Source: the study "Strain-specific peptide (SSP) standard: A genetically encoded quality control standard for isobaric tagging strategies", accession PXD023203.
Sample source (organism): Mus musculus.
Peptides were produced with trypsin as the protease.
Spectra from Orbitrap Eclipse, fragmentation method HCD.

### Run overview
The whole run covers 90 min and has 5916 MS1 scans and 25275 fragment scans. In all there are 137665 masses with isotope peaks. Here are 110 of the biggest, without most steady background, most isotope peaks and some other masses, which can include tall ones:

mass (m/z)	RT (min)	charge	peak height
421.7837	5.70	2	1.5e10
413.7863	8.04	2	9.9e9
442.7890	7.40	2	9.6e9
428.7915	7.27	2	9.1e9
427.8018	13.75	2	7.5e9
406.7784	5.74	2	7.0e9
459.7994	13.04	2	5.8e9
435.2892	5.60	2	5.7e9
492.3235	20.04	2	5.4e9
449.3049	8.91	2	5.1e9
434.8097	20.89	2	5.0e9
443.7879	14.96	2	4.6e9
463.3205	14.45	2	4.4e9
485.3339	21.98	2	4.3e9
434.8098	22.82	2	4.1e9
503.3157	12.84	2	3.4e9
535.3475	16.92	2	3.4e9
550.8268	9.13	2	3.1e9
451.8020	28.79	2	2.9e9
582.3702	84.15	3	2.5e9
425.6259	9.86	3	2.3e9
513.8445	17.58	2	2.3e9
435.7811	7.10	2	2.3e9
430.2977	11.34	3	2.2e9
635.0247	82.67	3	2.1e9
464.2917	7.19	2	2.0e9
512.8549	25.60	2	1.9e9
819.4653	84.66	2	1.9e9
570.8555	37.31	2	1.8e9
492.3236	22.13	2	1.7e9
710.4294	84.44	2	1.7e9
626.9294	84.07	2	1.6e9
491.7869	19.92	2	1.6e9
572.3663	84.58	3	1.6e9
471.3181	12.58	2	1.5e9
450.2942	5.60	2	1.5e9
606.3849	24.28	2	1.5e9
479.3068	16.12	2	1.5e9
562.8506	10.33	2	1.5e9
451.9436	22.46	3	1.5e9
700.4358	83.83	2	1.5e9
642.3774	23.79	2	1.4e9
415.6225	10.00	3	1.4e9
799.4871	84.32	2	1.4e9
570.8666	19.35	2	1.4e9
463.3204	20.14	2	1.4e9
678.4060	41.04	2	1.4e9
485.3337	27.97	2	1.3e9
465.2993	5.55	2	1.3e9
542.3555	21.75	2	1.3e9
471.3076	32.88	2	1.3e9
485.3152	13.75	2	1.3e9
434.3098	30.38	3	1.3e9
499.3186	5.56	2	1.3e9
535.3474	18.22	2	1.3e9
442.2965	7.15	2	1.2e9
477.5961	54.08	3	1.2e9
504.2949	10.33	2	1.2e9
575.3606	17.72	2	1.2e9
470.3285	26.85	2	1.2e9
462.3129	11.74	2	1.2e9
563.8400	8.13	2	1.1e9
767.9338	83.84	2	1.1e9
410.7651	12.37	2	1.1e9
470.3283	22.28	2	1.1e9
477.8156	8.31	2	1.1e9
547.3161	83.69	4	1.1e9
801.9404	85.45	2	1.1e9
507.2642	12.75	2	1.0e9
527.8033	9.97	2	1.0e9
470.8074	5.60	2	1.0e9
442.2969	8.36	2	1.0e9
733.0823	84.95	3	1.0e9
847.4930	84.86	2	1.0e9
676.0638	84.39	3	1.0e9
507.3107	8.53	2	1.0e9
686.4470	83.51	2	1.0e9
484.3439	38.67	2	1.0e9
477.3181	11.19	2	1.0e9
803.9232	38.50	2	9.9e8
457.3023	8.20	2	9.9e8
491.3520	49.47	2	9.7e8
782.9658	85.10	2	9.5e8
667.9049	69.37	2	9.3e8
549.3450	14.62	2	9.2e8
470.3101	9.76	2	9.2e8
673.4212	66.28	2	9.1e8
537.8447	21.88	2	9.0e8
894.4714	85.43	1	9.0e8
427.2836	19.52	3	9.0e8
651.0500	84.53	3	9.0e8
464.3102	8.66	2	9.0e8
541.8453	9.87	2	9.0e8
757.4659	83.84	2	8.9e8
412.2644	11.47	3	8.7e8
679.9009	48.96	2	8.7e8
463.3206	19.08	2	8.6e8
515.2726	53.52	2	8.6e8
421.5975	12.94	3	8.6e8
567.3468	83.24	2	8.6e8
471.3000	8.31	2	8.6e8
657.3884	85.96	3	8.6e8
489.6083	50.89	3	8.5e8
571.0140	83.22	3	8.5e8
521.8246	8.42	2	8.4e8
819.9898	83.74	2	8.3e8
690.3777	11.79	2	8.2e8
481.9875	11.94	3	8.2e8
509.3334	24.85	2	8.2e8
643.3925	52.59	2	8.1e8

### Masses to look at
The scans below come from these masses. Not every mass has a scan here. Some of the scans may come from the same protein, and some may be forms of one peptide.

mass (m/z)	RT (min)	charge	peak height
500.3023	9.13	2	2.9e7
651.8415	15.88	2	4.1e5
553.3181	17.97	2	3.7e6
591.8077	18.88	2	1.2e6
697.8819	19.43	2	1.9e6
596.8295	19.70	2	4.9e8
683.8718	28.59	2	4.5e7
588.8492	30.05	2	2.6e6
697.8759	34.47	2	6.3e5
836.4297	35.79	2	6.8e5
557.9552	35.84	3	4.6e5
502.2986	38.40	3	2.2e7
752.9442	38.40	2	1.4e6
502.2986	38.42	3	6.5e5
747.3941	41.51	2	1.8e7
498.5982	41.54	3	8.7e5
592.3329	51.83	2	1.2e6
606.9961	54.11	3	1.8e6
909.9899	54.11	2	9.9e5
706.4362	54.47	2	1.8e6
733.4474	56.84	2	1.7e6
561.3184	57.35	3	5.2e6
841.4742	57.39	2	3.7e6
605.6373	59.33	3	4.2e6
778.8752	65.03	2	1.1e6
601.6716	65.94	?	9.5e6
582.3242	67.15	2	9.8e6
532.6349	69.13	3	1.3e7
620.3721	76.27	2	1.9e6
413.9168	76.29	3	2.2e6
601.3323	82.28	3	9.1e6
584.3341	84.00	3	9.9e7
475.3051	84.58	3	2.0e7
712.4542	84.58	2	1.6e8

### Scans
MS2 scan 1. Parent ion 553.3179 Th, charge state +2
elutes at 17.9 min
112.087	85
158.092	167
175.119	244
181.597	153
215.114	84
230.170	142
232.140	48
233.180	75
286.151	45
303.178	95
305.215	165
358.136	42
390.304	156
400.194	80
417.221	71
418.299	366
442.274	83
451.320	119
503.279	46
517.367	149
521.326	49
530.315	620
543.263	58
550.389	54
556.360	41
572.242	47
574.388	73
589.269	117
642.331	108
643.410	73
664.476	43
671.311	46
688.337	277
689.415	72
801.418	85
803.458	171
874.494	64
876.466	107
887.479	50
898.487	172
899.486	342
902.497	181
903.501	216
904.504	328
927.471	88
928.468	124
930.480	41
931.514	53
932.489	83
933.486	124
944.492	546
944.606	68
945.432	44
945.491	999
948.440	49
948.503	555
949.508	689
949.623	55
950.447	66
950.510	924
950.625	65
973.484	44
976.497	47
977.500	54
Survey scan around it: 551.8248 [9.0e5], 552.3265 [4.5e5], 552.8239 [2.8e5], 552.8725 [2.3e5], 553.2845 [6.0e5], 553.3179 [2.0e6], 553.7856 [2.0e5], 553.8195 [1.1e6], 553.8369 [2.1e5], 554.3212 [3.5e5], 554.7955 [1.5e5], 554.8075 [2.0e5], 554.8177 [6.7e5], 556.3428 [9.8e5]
Possible sequences:
1. (tmtpro)-IVGS(fo)NAGR	probable, 90%
From: Glycerol-3-phosphate dehydrogenase [NAD(+)], cytoplasmic (Gpd1, P13707)
What each peak is: 175.119 y1; 232.140 y2; 303.178 y3; 417.221 y4; 589.269 y6; 688.337 y7; 418.299 b1; 517.367 b2; 574.388 b3; 689.415 b4; 803.458 b5; 874.494 b6; 931.514 b7; 158.092 y1-17; 215.114 y2-17; 286.151 y3-17; 400.194 y4-17; 572.242 y6-17; 671.311 y7-17; 390.304 a1; 358.136 internal GS(fo)NA; 112.087 imm. R-17; 305.215 tag ion

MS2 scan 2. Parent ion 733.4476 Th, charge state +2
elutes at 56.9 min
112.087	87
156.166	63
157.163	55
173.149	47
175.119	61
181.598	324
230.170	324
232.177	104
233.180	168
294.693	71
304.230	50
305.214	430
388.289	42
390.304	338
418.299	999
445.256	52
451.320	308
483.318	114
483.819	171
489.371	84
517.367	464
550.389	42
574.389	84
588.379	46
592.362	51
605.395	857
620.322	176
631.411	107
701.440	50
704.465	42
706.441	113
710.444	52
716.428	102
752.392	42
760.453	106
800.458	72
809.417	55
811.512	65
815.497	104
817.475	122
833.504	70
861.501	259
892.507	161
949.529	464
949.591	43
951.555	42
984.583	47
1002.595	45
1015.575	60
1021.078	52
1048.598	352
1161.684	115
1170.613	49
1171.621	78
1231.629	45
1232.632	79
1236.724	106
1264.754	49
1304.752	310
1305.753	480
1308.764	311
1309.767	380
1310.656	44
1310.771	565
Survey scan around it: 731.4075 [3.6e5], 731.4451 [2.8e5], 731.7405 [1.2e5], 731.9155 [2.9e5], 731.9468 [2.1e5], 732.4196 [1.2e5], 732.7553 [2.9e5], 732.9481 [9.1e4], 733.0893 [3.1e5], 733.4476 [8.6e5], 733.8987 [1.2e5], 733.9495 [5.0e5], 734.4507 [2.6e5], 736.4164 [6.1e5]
Possible sequences:
1. (tmtpro)-LVGGT(fo)TPGK(tmtpro)	probable, 85%
From: Succinate--CoA ligase [ADP/GDP-forming] subunit alpha, mitochondrial (Suclg1, Q9WUM5)
What each peak is: 451.320 y1; 605.395 y3; 706.441 y4; 892.507 y6; 949.529 y7; 1048.598 y8; 418.299 b1; 517.367 b2; 574.389 b3; 631.411 b4; 760.453 b5; 861.501 b6; 1015.575 b8; 817.475 y5-18; 390.304 a1; 489.371 a2; 833.504 a6; 305.214 tag ion

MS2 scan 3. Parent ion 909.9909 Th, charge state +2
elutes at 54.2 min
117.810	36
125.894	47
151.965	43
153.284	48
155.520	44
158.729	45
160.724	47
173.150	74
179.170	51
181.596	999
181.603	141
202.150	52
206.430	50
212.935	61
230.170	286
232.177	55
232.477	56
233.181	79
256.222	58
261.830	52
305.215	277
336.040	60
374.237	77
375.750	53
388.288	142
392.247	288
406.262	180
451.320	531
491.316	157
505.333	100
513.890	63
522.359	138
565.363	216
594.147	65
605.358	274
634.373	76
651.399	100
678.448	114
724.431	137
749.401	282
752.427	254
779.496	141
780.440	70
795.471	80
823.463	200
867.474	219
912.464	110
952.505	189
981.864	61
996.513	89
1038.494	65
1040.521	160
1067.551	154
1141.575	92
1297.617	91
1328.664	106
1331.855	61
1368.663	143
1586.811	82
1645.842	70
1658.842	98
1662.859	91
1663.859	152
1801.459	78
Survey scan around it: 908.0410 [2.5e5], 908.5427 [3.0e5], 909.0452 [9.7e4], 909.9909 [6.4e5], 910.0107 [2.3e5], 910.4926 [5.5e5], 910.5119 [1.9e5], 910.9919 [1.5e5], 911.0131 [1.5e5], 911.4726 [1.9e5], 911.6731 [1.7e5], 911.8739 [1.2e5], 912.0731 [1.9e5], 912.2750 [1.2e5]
Possible sequences:
1. (tmtpro)-SVNFAESEEAK(tmtpro)	secure, 99%
From: Alpha-1-antitrypsin 1-1 (Serpina1a, P07758) (or a close relative)
What each peak is: 451.320 y1; 522.359 y2; 651.399 y3; 780.440 y4; 867.474 y5; 996.513 y6; 1067.551 y7; 1328.664 y9; 392.247 b1; 491.316 b2; 605.358 b3; 752.427 b4; 823.463 b5; 952.505 b6; 1297.617 b9; 1368.663 b10; 505.333 y2-17; 634.373 y3-17; 724.431 a4; 795.471 a5; 305.215 tag ion

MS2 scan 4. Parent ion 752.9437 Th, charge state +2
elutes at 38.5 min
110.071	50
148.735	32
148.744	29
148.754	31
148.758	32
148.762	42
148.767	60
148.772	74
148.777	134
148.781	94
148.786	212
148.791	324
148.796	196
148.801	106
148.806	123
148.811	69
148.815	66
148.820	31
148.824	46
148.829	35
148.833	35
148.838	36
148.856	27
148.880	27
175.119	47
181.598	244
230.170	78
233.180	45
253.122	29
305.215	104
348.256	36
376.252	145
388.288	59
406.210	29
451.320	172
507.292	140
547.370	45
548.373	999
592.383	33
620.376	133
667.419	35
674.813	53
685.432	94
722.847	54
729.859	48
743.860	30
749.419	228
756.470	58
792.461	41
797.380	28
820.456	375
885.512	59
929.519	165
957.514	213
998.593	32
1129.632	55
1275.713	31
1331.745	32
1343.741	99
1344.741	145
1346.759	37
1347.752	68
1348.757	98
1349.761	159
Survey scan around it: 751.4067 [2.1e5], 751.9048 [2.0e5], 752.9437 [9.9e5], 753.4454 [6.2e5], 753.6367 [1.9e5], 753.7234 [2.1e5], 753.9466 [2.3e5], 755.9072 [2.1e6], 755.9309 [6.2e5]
Possible sequences:
1. (tmtpro)-AMLEAHPK(tmtpro)	secure, 99%
From: L-gulonolactone oxidase (Gulo, P58710)
What each peak is: 451.320 y1; 548.373 y2; 685.432 y3; 756.470 y4; 885.512 y5; 998.593 y6; 1129.632 y7; 376.252 b1; 507.292 b2; 620.376 b3; 749.419 b4; 820.456 b5; 957.514 b6; 667.419 y3-18; 348.256 a1; 592.383 a3; 792.461 a5; 929.519 a6; 110.071 imm. H; 305.215 tag ion

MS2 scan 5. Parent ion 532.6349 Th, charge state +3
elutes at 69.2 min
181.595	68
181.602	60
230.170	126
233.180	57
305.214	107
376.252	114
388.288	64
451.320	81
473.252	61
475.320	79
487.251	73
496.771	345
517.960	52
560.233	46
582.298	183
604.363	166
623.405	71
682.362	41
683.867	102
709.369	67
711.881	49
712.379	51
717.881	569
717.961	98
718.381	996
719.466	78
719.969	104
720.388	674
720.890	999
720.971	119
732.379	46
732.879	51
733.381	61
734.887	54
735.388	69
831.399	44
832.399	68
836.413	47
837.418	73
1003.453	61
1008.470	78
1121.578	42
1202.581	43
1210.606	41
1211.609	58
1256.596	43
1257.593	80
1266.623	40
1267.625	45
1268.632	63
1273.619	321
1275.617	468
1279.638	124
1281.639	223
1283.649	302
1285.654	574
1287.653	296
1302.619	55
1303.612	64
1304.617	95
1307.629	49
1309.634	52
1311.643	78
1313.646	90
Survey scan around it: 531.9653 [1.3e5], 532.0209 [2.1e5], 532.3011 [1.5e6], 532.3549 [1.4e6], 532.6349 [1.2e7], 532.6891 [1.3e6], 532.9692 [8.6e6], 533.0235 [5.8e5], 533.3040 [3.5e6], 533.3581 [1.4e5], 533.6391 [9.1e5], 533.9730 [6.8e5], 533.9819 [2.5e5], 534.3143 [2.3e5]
Possible sequences:
1. (tmtpro)-AVEAFETAK(tmtpro) plus a sodium ion in place of a proton (+21.982 Da), site not determined	uncertain, 40%
From: Sorbitol dehydrogenase (Sord, Q64442), if the peptide is right
What each peak is: 451.320 y1; 623.405 y3; 496.771 y6^2; 1121.578 y7; 376.252 b1; 475.320 b2; 604.363 b3; 305.214 tag ion

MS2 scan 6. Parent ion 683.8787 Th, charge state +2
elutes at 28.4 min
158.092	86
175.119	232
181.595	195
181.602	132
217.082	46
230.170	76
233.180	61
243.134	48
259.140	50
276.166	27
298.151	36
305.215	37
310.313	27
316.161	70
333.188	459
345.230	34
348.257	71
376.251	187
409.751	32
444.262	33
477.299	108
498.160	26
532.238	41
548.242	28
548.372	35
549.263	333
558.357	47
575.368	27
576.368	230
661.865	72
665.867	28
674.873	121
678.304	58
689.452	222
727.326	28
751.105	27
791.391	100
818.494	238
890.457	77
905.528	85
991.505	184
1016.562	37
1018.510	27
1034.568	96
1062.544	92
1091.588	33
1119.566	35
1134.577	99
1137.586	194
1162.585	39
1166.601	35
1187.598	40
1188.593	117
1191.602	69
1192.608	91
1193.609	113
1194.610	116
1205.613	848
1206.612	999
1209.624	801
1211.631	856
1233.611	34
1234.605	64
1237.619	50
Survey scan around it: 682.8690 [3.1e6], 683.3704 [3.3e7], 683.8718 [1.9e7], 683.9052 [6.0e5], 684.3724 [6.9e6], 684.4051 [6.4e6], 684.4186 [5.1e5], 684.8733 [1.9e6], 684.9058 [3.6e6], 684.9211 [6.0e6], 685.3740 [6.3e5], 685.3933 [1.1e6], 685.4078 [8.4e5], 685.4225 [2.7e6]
Possible sequences:
1. (tmtpro)-ATVLESEGTR	secure, 99%
From: Stomatin-like protein 2, mitochondrial (Stoml2, Q99JB2)
What each peak is: 175.119 y1; 276.166 y2; 333.188 y3; 549.263 y5; 678.304 y6; 791.391 y7; 890.457 y8; 991.505 y9; 376.251 b1; 477.299 b2; 576.368 b3; 689.452 b4; 818.494 b5; 905.528 b6; 1034.568 b7; 1091.588 b8; 158.092 y1-17; 259.140 y2-17; 316.161 y3-17; 532.238 y5-17; 558.357 b3-18; 1016.562 b7-18; 348.257 a1; 548.372 a3; 674.873 prec-18^2; 305.215 tag ion

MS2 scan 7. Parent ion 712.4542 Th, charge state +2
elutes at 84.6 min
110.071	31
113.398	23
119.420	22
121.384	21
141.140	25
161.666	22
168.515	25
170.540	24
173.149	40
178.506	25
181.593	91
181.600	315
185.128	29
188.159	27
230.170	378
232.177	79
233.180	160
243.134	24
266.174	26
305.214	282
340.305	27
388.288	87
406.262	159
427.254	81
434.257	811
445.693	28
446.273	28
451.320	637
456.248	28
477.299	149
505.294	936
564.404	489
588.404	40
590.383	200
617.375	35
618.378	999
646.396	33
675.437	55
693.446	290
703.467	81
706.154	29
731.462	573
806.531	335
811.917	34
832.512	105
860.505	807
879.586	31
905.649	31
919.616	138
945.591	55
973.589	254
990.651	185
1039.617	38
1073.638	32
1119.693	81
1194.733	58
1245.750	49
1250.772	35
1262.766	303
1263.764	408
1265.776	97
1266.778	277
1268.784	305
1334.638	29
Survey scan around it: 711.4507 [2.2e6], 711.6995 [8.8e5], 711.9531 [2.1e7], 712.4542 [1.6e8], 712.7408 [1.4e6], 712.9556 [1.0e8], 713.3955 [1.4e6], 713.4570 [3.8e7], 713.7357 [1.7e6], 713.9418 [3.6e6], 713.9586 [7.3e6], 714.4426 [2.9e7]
Possible sequences:
1. (tmtpro)-EALLELK(tmtpro)	secure, 98%
From: L-gulonolactone oxidase (Gulo, P58710)
What each peak is: 451.320 y1; 564.404 y2; 693.446 y3; 806.531 y4; 919.616 y5; 990.651 y6; 434.257 b1; 505.294 b2; 618.378 b3; 731.462 b4; 860.505 b5; 973.589 b6; 675.437 y3-18; 406.262 a1; 477.299 a2; 590.383 a3; 703.467 a4; 832.512 a5; 945.591 a6; 185.128 internal AL; 243.134 internal LE; 427.254 internal ALLE; 305.214 tag ion

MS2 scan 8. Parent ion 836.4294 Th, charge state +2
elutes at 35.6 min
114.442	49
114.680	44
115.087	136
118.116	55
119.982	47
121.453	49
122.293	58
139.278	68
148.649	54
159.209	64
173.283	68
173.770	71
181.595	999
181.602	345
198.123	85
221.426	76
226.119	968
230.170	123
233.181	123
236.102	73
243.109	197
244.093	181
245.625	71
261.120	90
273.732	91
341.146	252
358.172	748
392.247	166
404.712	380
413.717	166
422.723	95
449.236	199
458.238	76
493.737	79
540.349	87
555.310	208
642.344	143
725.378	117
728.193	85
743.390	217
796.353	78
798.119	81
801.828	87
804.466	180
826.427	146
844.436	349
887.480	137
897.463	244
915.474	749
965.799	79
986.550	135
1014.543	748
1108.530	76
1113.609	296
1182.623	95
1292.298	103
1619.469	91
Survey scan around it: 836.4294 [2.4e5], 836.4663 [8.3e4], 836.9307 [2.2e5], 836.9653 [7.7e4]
Possible sequences:
1. (tmtpro)-SYSTTAVVSNPQN	secure, 99%
From: Transthyretin (Ttr, P07309)
What each peak is: 261.120 y2; 358.172 y3; 392.247 b1; 555.310 b2; 642.344 b3; 743.390 b4; 844.436 b5; 915.474 b6; 1014.543 b7; 1113.609 b8; 243.109 y2-18; 244.093 y2-17; 341.146 y3-17; 725.378 b4-18; 826.427 b5-18; 897.463 b6-18; 1182.623 b9-18; 887.480 a6; 986.550 a7; 198.123 internal PQ-28; 226.119 internal PQ

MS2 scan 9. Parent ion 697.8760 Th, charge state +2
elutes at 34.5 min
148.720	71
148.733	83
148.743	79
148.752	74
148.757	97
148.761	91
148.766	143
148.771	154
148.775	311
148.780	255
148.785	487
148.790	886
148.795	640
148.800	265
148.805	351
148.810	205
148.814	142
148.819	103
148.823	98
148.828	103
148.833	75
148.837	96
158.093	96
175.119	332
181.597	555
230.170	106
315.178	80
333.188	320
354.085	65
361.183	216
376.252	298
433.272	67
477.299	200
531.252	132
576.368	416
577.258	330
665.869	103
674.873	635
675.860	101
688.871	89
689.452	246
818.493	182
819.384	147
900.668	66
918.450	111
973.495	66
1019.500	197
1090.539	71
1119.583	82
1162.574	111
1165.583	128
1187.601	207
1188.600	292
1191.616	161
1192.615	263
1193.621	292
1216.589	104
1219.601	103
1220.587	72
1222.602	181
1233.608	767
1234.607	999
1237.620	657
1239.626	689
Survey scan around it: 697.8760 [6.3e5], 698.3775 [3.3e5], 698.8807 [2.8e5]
Against scan 6, the neutral mass is about 27.99 Da heavier. Shared peaks include that scan's b1, b2, b3, b4, b5, y1 and y3. Shifted by that mass: scan 6's b8 to 1119.583, y5 to 577.258, y7 to 819.384, y8 to 918.450, y9 to 1019.500.
Possible sequences:
1. (tmtpro)-ATVLES(fo)EGTR	favoured, 80%
2. (tmtpro)-ATVLESEGT(fo)R	outside chance, 5%
From: Stomatin-like protein 2, mitochondrial (Stoml2, Q99JB2)
What each peak is, assuming the first: 175.119 y1; 333.188 y3; 577.258 y5; 819.384 y7; 918.450 y8; 1019.500 y9; 376.252 b1; 477.299 b2; 576.368 b3; 689.452 b4; 818.493 b5; 1119.583 b8; 158.093 y1-17; 315.178 y3-18; 688.871 prec-18^2

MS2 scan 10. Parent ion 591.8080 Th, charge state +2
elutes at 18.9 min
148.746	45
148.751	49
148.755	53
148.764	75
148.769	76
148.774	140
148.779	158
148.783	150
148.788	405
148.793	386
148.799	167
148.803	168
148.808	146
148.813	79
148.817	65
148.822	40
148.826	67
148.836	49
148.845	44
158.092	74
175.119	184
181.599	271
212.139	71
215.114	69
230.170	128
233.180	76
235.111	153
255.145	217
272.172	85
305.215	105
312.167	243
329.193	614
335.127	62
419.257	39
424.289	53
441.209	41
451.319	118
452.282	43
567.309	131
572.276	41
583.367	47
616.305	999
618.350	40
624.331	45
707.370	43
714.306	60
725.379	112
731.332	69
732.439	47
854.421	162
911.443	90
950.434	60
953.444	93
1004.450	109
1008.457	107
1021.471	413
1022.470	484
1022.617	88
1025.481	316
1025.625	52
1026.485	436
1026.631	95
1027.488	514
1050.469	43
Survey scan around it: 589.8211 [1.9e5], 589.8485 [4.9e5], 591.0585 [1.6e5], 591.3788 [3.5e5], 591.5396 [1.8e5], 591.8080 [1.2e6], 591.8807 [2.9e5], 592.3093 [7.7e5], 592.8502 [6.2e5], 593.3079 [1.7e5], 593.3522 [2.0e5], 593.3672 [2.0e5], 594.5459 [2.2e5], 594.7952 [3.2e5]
Possible sequences:
1. (tmtpro)-FDGTEGPR	secure, 99%
From: La-related protein 1 (Larp1, Q6ZQ58)
What each peak is: 175.119 y1; 272.172 y2; 329.193 y3; 616.305 y6; 731.332 y7; 452.282 b1; 567.309 b2; 624.331 b3; 725.379 b4; 854.421 b5; 911.443 b6; 158.092 y1-17; 255.145 y2-17; 312.167 y3-17; 441.209 y4-17; 714.306 y7-17; 707.370 b4-18; 424.289 a1; 305.215 tag ion

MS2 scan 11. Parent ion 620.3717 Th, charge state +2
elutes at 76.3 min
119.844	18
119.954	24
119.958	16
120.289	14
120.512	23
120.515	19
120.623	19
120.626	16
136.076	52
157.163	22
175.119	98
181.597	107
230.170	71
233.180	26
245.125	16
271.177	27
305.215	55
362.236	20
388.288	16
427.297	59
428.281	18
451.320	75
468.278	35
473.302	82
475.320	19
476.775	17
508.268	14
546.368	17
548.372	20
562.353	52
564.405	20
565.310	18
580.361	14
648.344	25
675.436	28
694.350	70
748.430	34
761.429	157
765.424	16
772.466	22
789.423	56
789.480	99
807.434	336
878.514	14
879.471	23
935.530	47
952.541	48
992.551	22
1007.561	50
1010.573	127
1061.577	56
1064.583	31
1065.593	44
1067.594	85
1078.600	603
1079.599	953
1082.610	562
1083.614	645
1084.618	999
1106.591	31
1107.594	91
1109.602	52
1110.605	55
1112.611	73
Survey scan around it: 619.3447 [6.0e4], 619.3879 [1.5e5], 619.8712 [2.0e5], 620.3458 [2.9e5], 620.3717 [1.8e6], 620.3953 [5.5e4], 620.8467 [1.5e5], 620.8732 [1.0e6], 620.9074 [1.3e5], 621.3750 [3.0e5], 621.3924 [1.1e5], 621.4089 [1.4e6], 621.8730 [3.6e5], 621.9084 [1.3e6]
Possible sequences:
1. (tmtpro)-GLSLNYIR	probable, 90%
From: Solute carrier family 25 member 16 (Slc25a16, Q8C0K5)
What each peak is: 175.119 y1; 565.310 y4; 765.424 y6; 878.514 y7; 362.236 b1; 475.320 b2; 562.353 b3; 675.436 b4; 789.480 b5; 952.541 b6; 271.177 y2-17; 136.076 imm. Y; 305.215 tag ion

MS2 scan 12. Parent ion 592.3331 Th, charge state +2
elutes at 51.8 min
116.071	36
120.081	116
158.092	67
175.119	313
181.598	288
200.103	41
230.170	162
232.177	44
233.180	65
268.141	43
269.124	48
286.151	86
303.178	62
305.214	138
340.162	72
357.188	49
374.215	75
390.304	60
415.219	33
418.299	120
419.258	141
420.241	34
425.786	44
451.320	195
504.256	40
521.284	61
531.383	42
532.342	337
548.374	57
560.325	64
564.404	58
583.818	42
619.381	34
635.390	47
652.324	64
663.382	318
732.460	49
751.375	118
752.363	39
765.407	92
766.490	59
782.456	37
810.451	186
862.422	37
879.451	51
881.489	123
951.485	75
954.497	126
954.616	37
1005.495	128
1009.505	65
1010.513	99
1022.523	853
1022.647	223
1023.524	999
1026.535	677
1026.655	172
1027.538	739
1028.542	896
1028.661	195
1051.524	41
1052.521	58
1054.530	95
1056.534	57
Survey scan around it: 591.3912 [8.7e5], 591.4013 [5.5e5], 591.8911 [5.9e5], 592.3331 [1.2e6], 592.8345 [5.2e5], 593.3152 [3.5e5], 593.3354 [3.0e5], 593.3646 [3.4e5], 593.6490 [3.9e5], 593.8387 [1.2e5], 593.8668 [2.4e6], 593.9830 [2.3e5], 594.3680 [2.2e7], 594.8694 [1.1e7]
Possible sequences:
1. (tmtpro)-NLMFAQR	secure, 99%
From: Bile salt export pump (Abcb11, Q9QY30)
What each peak is: 175.119 y1; 303.178 y2; 374.215 y3; 521.284 y4; 652.324 y5; 765.407 y6; 419.258 b1; 532.342 b2; 663.382 b3; 810.451 b4; 881.489 b5; 158.092 y1-17; 286.151 y2-17; 357.188 y3-17; 504.256 y4-17; 635.390 a3; 782.456 a4; 583.818 prec-17^2; 120.081 imm. F; 305.214 tag ion

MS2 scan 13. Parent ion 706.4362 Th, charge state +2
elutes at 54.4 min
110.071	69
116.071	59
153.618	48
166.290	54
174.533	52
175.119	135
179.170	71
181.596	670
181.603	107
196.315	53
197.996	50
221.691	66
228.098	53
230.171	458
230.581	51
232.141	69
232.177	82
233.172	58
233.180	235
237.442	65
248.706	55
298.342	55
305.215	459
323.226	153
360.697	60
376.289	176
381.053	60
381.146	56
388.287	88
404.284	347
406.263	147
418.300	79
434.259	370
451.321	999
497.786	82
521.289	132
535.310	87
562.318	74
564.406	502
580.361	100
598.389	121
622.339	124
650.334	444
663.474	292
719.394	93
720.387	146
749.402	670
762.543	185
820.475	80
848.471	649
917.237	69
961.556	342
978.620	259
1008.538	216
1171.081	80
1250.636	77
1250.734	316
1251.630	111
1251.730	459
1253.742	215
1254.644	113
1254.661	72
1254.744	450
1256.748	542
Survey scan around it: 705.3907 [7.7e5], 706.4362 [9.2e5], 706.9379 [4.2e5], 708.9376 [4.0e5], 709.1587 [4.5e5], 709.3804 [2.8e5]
Possible sequences:
1. (tmtpro)-ESEVVLK(tmtpro)	secure, 99%
From: ATP-binding cassette sub-family F member 3 (Abcf3, Q8K268)
What each peak is: 451.321 y1; 564.406 y2; 663.474 y3; 762.543 y4; 978.620 y6; 434.259 b1; 521.289 b2; 650.334 b3; 749.402 b4; 848.471 b5; 961.556 b6; 406.263 a1; 622.339 a3; 820.475 a5; 305.215 tag ion

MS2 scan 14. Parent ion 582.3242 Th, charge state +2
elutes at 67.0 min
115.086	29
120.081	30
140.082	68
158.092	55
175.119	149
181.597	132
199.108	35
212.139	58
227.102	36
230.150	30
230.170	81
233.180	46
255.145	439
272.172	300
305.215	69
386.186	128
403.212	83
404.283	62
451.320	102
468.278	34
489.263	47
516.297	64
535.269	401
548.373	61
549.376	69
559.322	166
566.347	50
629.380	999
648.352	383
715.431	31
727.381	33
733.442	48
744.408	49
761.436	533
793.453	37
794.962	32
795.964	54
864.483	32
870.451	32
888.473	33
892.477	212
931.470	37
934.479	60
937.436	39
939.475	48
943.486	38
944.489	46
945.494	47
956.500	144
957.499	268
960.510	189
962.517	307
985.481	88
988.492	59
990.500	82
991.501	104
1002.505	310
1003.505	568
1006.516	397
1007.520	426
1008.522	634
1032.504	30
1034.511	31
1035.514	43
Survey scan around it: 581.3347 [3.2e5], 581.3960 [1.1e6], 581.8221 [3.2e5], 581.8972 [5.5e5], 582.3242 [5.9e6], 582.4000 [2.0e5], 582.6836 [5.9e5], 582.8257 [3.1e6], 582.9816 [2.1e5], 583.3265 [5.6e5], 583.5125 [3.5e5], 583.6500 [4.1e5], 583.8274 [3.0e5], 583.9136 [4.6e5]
Possible sequences:
1. (tmtpro)-S(fo)DLLMPR	probable, 90%
From: Alcohol dehydrogenase 1 (Adh1, P00329)
What each peak is: 175.119 y1; 272.172 y2; 403.212 y3; 516.297 y4; 629.380 y5; 744.408 y6; 535.269 b2; 648.352 b3; 761.436 b4; 892.477 b5; 158.092 y1-17; 255.145 y2-17; 386.186 y3-17; 727.381 y6-17; 733.442 a4; 864.483 a5; 305.215 tag ion

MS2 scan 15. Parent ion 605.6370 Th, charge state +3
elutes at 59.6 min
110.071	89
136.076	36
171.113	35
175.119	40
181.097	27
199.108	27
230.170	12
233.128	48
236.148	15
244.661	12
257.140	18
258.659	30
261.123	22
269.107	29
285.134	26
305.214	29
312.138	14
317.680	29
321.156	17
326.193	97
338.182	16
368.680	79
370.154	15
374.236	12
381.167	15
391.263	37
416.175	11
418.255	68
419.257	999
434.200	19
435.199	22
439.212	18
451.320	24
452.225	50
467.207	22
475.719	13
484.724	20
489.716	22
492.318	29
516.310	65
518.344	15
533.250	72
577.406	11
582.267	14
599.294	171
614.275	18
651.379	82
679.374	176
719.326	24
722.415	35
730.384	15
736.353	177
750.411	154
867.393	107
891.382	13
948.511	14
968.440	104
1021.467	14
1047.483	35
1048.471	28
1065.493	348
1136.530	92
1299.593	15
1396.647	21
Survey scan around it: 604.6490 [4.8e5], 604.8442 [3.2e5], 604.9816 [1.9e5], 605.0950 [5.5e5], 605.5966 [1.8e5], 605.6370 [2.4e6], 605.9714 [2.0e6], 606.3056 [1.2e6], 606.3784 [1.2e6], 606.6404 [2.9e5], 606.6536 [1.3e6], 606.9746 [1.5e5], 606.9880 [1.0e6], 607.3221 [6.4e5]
Possible sequences:
1. (tmtpro)-NPYAPTMHFNYR	secure, 99%
From: Oxygen-dependent coproporphyrinogen-III oxidase, mitochondrial (Cpox, P36552)
What each peak is: 175.119 y1; 338.182 y2; 452.225 y3; 599.294 y4; 736.353 y5; 368.680 y5^2; 867.393 y6; 434.200 y6^2; 968.440 y7; 484.724 y7^2; 1065.493 y8; 533.250 y8^2; 1136.530 y9; 1299.593 y10; 1396.647 y11; 419.257 b1; 516.310 b2; 679.374 b3; 750.411 b4; 948.511 b6; 321.156 y2-17; 435.199 y3-17; 582.267 y4-17; 719.326 y5-17; 475.719 y7-18^2; 1047.483 y8-18; 1048.471 y8-17; 391.263 a1; 651.379 a3; 722.415 a4; 171.113 internal PT-28; 181.097 internal PT-18; 199.108 internal PT; 233.128 internal PY-28; 257.140 internal HF-28; 261.123 internal PY; 269.107 internal MH; 285.134 internal HF; 370.154 internal TMH; 416.175 internal MHF; 467.207 internal PTMH; 614.275 internal PTMHF; 110.071 imm. H; 136.076 imm. Y; 305.214 tag ion

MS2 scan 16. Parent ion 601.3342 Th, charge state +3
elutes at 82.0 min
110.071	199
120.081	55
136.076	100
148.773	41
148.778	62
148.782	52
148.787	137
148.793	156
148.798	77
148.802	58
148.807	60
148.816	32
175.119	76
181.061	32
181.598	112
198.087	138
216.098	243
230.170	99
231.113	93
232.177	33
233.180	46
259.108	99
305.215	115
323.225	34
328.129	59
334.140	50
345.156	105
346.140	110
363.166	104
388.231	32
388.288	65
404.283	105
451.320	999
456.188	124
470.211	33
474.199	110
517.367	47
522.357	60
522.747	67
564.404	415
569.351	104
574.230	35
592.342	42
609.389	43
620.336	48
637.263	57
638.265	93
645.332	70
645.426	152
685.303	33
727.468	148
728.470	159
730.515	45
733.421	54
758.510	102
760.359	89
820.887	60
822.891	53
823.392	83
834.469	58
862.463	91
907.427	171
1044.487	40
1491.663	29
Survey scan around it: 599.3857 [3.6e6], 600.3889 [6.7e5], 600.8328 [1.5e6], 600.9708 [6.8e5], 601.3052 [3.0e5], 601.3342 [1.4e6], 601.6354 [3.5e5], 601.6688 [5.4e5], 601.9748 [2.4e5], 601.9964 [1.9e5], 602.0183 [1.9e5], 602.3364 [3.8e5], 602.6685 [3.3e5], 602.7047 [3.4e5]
Possible sequences:
1. (tmtpro)-VIAGLHFDQEVNR	secure, 99%
From: Ethanolamine-phosphate cytidylyltransferase (Pcyt2, Q922E4)
What each peak is: 175.119 y1; 388.231 y3; 645.332 y5; 760.359 y6; 907.427 y7; 1044.487 y8; 522.747 y8^2; 404.283 b1; 517.367 b2; 645.426 b4; 758.510 b5; 730.515 a5; 110.071 imm. H; 120.081 imm. F; 305.215 tag ion

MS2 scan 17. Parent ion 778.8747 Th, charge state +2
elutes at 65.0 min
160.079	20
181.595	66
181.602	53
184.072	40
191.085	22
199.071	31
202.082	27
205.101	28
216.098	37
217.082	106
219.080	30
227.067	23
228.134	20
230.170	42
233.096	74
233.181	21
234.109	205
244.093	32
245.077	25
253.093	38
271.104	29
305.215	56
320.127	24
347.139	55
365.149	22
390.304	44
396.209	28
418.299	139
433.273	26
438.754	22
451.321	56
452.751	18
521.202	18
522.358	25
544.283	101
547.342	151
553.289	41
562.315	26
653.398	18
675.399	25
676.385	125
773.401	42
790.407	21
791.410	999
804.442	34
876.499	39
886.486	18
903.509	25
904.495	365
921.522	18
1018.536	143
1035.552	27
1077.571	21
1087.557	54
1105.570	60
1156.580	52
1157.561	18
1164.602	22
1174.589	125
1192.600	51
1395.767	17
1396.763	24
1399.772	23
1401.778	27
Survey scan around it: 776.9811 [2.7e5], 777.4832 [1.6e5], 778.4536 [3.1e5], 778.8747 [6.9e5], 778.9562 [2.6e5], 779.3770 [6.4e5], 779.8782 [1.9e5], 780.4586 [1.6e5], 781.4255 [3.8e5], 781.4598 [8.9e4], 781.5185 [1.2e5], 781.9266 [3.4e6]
Possible sequences:
1. (tmtpro)-LEEDINSSMTN	secure, 99%
From: Poly(rC)-binding protein 1 (Pcbp1, P60335)
What each peak is: 234.109 y2; 365.149 y3; 418.299 b1; 547.342 b2; 676.385 b3; 791.410 b4; 904.495 b5; 1018.536 b6; 1105.570 b7; 1192.600 b8; 216.098 y2-18; 217.082 y2-17; 347.139 y3-18; 521.202 y5-18; 773.401 b4-18; 886.486 b5-18; 1087.557 b7-18; 1174.589 b8-18; 390.304 a1; 876.499 a5; 1077.571 a7; 1164.602 a8; 184.072 internal NS-18; 191.085 internal SM-28; 202.082 internal NS; 205.101 internal MT-28; 219.080 internal SM; 227.067 internal ED-18; 228.134 internal IN; 233.096 internal MT; 245.077 internal ED; 320.127 internal SMT; 305.215 tag ion

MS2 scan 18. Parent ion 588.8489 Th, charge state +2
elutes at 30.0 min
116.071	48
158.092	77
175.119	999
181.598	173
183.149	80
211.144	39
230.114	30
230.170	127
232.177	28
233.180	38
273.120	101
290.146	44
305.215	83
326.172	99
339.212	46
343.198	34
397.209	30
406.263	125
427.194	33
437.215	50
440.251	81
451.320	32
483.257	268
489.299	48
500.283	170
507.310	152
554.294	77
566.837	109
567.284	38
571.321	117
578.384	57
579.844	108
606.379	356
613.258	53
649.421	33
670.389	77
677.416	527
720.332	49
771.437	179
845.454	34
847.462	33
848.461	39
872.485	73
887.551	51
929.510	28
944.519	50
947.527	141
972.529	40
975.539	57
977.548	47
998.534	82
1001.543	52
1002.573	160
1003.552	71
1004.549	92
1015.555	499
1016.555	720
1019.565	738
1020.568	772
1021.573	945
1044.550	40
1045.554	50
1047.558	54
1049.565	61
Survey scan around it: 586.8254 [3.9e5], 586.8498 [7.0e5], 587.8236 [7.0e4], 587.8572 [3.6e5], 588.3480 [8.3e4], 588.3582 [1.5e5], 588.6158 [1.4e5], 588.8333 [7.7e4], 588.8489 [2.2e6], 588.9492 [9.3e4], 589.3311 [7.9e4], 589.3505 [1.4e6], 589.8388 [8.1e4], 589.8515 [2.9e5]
Possible sequences:
1. (tmtpro)-TTVAPLDR	secure, 99%
From: Solute carrier family 25 member 16 (Slc25a16, Q8C0K5)
What each peak is: 175.119 y1; 290.146 y2; 500.283 y4; 571.321 y5; 670.389 y6; 771.437 y7; 406.263 b1; 507.310 b2; 606.379 b3; 677.416 b4; 887.551 b6; 1002.573 b7; 158.092 y1-17; 273.120 y2-17; 483.257 y4-17; 554.294 y5-17; 489.299 b2-18; 578.384 a3; 649.421 a4; 579.844 prec-18^2; 326.172 internal PLD; 397.209 internal APLD; 305.215 tag ion

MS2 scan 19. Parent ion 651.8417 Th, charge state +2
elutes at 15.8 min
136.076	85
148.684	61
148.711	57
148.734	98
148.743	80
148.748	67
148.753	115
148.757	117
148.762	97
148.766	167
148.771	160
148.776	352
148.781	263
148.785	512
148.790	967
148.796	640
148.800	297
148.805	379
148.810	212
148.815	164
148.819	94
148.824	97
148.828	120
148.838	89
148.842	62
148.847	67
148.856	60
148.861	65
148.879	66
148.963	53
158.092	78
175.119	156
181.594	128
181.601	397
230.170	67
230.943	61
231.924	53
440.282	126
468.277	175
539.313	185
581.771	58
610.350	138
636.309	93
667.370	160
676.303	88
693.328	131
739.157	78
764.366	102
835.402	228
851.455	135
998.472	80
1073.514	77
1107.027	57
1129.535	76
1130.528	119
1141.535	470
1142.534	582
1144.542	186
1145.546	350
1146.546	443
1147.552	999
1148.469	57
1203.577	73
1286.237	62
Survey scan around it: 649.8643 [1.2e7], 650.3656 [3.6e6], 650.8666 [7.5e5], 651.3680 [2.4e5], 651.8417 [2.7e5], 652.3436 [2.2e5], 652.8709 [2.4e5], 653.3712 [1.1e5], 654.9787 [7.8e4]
Possible sequences:
1. (tmtpro)-YAAGPSYGGR	secure, 99%
From: Lipoma-preferred partner homolog (Lpp, Q8BFW7)
What each peak is: 175.119 y1; 636.309 y6; 693.328 y7; 764.366 y8; 835.402 y9; 468.277 b1; 539.313 b2; 610.350 b3; 667.370 b4; 851.455 b6; 158.092 y1-17; 676.303 y7-17; 440.282 a1; 136.076 imm. Y

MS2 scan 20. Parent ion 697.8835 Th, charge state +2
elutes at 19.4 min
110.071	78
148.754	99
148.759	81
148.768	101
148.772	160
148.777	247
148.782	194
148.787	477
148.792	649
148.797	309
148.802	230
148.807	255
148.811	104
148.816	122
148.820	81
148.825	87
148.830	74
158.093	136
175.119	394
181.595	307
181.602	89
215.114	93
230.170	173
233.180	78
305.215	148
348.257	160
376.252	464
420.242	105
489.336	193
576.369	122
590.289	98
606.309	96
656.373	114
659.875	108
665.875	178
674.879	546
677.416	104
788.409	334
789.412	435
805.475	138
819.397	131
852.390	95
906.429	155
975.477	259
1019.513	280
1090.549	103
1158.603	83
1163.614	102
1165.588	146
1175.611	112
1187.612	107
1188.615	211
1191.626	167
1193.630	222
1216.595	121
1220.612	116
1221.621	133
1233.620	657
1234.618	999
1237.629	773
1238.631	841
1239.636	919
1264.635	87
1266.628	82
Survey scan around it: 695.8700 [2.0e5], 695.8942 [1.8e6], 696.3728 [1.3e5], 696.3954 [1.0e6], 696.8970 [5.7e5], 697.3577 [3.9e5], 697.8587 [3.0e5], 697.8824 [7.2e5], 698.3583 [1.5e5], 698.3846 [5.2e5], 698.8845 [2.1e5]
Possible sequences:
1. (tmtpro)-ALSTQGSS(fo)VGR	uncertain, 45%
2. (tmtpro)-ALSTQGS(fo)SVGR	uncertain, 45%
From: Asialoglycoprotein receptor 1 (Asgr1, P34927)
What each peak is, assuming the first: 175.119 y1; 590.289 y6; 819.397 y8; 906.429 y9; 1019.513 y10; 376.252 b1; 489.336 b2; 576.369 b3; 677.416 b4; 805.475 b5; 1163.614 b9; 158.093 y1-17; 215.114 y2-17; 348.257 a1; 305.215 tag ion

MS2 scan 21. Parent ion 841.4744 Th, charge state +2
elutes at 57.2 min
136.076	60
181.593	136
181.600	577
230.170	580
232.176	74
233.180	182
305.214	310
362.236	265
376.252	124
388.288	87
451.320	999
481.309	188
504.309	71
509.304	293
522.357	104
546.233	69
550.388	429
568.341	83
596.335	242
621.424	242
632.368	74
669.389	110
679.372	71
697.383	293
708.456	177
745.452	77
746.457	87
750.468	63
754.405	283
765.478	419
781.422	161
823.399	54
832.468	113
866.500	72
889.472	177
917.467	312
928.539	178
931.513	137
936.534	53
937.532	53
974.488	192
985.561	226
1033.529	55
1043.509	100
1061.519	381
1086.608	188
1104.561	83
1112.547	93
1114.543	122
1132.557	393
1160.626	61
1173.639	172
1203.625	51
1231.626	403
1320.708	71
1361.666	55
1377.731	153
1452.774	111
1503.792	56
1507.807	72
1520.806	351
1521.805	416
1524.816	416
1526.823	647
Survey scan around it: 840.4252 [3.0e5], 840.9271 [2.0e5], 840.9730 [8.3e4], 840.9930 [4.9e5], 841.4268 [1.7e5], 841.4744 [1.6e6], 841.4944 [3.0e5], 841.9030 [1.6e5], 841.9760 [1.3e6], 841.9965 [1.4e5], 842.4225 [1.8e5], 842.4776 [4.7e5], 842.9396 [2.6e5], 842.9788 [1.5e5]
Possible sequences:
1. (tmtpro)-GFSTGYGSAVK(tmtpro)	secure, 99%
From: Alcohol dehydrogenase 1 (Adh1, P00329)
What each peak is: 451.320 y1; 550.388 y2; 621.424 y3; 708.456 y4; 765.478 y5; 928.539 y6; 985.561 y7; 1086.608 y8; 1173.639 y9; 1320.708 y10; 362.236 b1; 509.304 b2; 596.335 b3; 697.383 b4; 754.405 b5; 917.467 b6; 974.488 b7; 1061.519 b8; 1132.557 b9; 1231.626 b10; 679.372 b4-18; 1043.509 b8-18; 1114.543 b9-18; 481.309 a2; 568.341 a3; 669.389 a4; 889.472 a6; 1033.529 a8; 1104.561 a9; 1203.625 a10; 832.468 prec-18^2; 136.076 imm. Y; 305.214 tag ion

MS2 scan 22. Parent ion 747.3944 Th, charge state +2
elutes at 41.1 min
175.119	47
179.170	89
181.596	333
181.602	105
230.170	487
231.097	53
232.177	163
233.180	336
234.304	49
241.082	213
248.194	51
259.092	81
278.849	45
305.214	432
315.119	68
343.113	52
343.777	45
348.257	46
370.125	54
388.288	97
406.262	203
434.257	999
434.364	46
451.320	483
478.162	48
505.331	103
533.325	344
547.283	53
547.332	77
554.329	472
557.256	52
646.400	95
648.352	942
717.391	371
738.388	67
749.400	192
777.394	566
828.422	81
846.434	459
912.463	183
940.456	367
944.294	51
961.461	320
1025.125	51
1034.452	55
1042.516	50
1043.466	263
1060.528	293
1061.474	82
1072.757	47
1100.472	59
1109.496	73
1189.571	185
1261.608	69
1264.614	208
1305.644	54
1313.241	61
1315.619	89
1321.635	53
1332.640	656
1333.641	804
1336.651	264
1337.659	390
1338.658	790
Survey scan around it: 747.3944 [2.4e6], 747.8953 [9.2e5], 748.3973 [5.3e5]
Possible sequences:
1. (tmtpro)-EVDEYCK(tmtpro)	secure, 99%
From: Sorbitol dehydrogenase (Sord, Q64442)
What each peak is: 451.320 y1; 554.329 y2; 717.391 y3; 846.434 y4; 961.461 y5; 1060.528 y6; 434.257 b1; 533.325 b2; 648.352 b3; 777.394 b4; 940.456 b5; 1043.466 b6; 828.422 y4-18; 1042.516 y6-18; 406.262 a1; 505.331 a2; 749.400 a4; 912.463 a5; 738.388 prec-18^2; 305.214 tag ion

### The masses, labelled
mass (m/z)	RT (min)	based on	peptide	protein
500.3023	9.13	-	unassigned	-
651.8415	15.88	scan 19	(tmtpro)-YAAGPSYGGR	Lpp
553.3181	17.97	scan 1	(tmtpro)-IVGS(fo)NAGR	Gpd1
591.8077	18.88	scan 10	(tmtpro)-FDGTEGPR	Larp1
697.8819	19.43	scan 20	(tmtpro)-ALSTQGSS(fo)VGR (site uncertain)	Asgr1
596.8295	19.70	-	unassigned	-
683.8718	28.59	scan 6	(tmtpro)-ATVLESEGTR	Stoml2
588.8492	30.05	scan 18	(tmtpro)-TTVAPLDR	Slc25a16
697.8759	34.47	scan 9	(tmtpro)-ATVLES(fo)EGTR (site uncertain)	Stoml2
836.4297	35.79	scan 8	(tmtpro)-SYSTTAVVSNPQN	Ttr
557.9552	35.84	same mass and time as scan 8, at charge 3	(tmtpro)-SYSTTAVVSNPQN	Ttr
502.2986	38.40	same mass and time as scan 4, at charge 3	(tmtpro)-AMLEAHPK(tmtpro)	Gulo
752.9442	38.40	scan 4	(tmtpro)-AMLEAHPK(tmtpro)	Gulo
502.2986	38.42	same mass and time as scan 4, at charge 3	(tmtpro)-AMLEAHPK(tmtpro)	Gulo
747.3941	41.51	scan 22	(tmtpro)-EVDEYCK(tmtpro)	Sord
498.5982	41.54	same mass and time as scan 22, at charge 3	(tmtpro)-EVDEYCK(tmtpro)	Sord
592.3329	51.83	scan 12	(tmtpro)-NLMFAQR	Abcb11
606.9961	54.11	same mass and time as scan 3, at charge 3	(tmtpro)-SVNFAESEEAK(tmtpro)	Serpina1a (or a close relative)
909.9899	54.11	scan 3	(tmtpro)-SVNFAESEEAK(tmtpro)	Serpina1a (or a close relative)
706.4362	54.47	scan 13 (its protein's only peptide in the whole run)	(tmtpro)-ESEVVLK(tmtpro)	Abcf3 (rests on one peptide)
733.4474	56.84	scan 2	(tmtpro)-LVGGT(fo)TPGK(tmtpro)	Suclg1
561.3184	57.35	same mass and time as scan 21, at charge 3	(tmtpro)-GFSTGYGSAVK(tmtpro)	Adh1
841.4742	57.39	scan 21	(tmtpro)-GFSTGYGSAVK(tmtpro)	Adh1
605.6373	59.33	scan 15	(tmtpro)-NPYAPTMHFNYR	Cpox
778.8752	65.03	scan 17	(tmtpro)-LEEDINSSMTN	Pcbp1
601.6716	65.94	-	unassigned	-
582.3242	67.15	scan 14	(tmtpro)-S(fo)DLLMPR	Adh1
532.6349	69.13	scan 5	(tmtpro)-AVEAFETAK(tmtpro) + a sodium ion in place of a proton (+21.982 Da) (site open) (only a guess)	Sord, if the peptide is right
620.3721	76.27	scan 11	(tmtpro)-GLSLNYIR	Slc25a16
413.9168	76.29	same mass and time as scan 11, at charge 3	(tmtpro)-GLSLNYIR	Slc25a16
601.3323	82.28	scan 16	(tmtpro)-VIAGLHFDQEVNR	Pcyt2
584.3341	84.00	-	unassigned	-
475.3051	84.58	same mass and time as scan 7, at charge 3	(tmtpro)-EALLELK(tmtpro)	Gulo
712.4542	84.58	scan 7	(tmtpro)-EALLELK(tmtpro)	Gulo

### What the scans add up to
- Scans 4 and 7: 2 peptides of L-gulonolactone oxidase (Gulo, P58710). These scans cover residues 318-332 of its 440 residues.
- Scans 11 and 18: 2 peptides of Solute carrier family 25 member 16 (Slc25a16, Q8C0K5). These scans cover residues 52-59 and 303-310 of its 332 residues.
- Scans 14 and 21: 2 peptides of Alcohol dehydrogenase 1 (Adh1, P00329). These scans cover residues 115-121 and 176-186 of its 375 residues.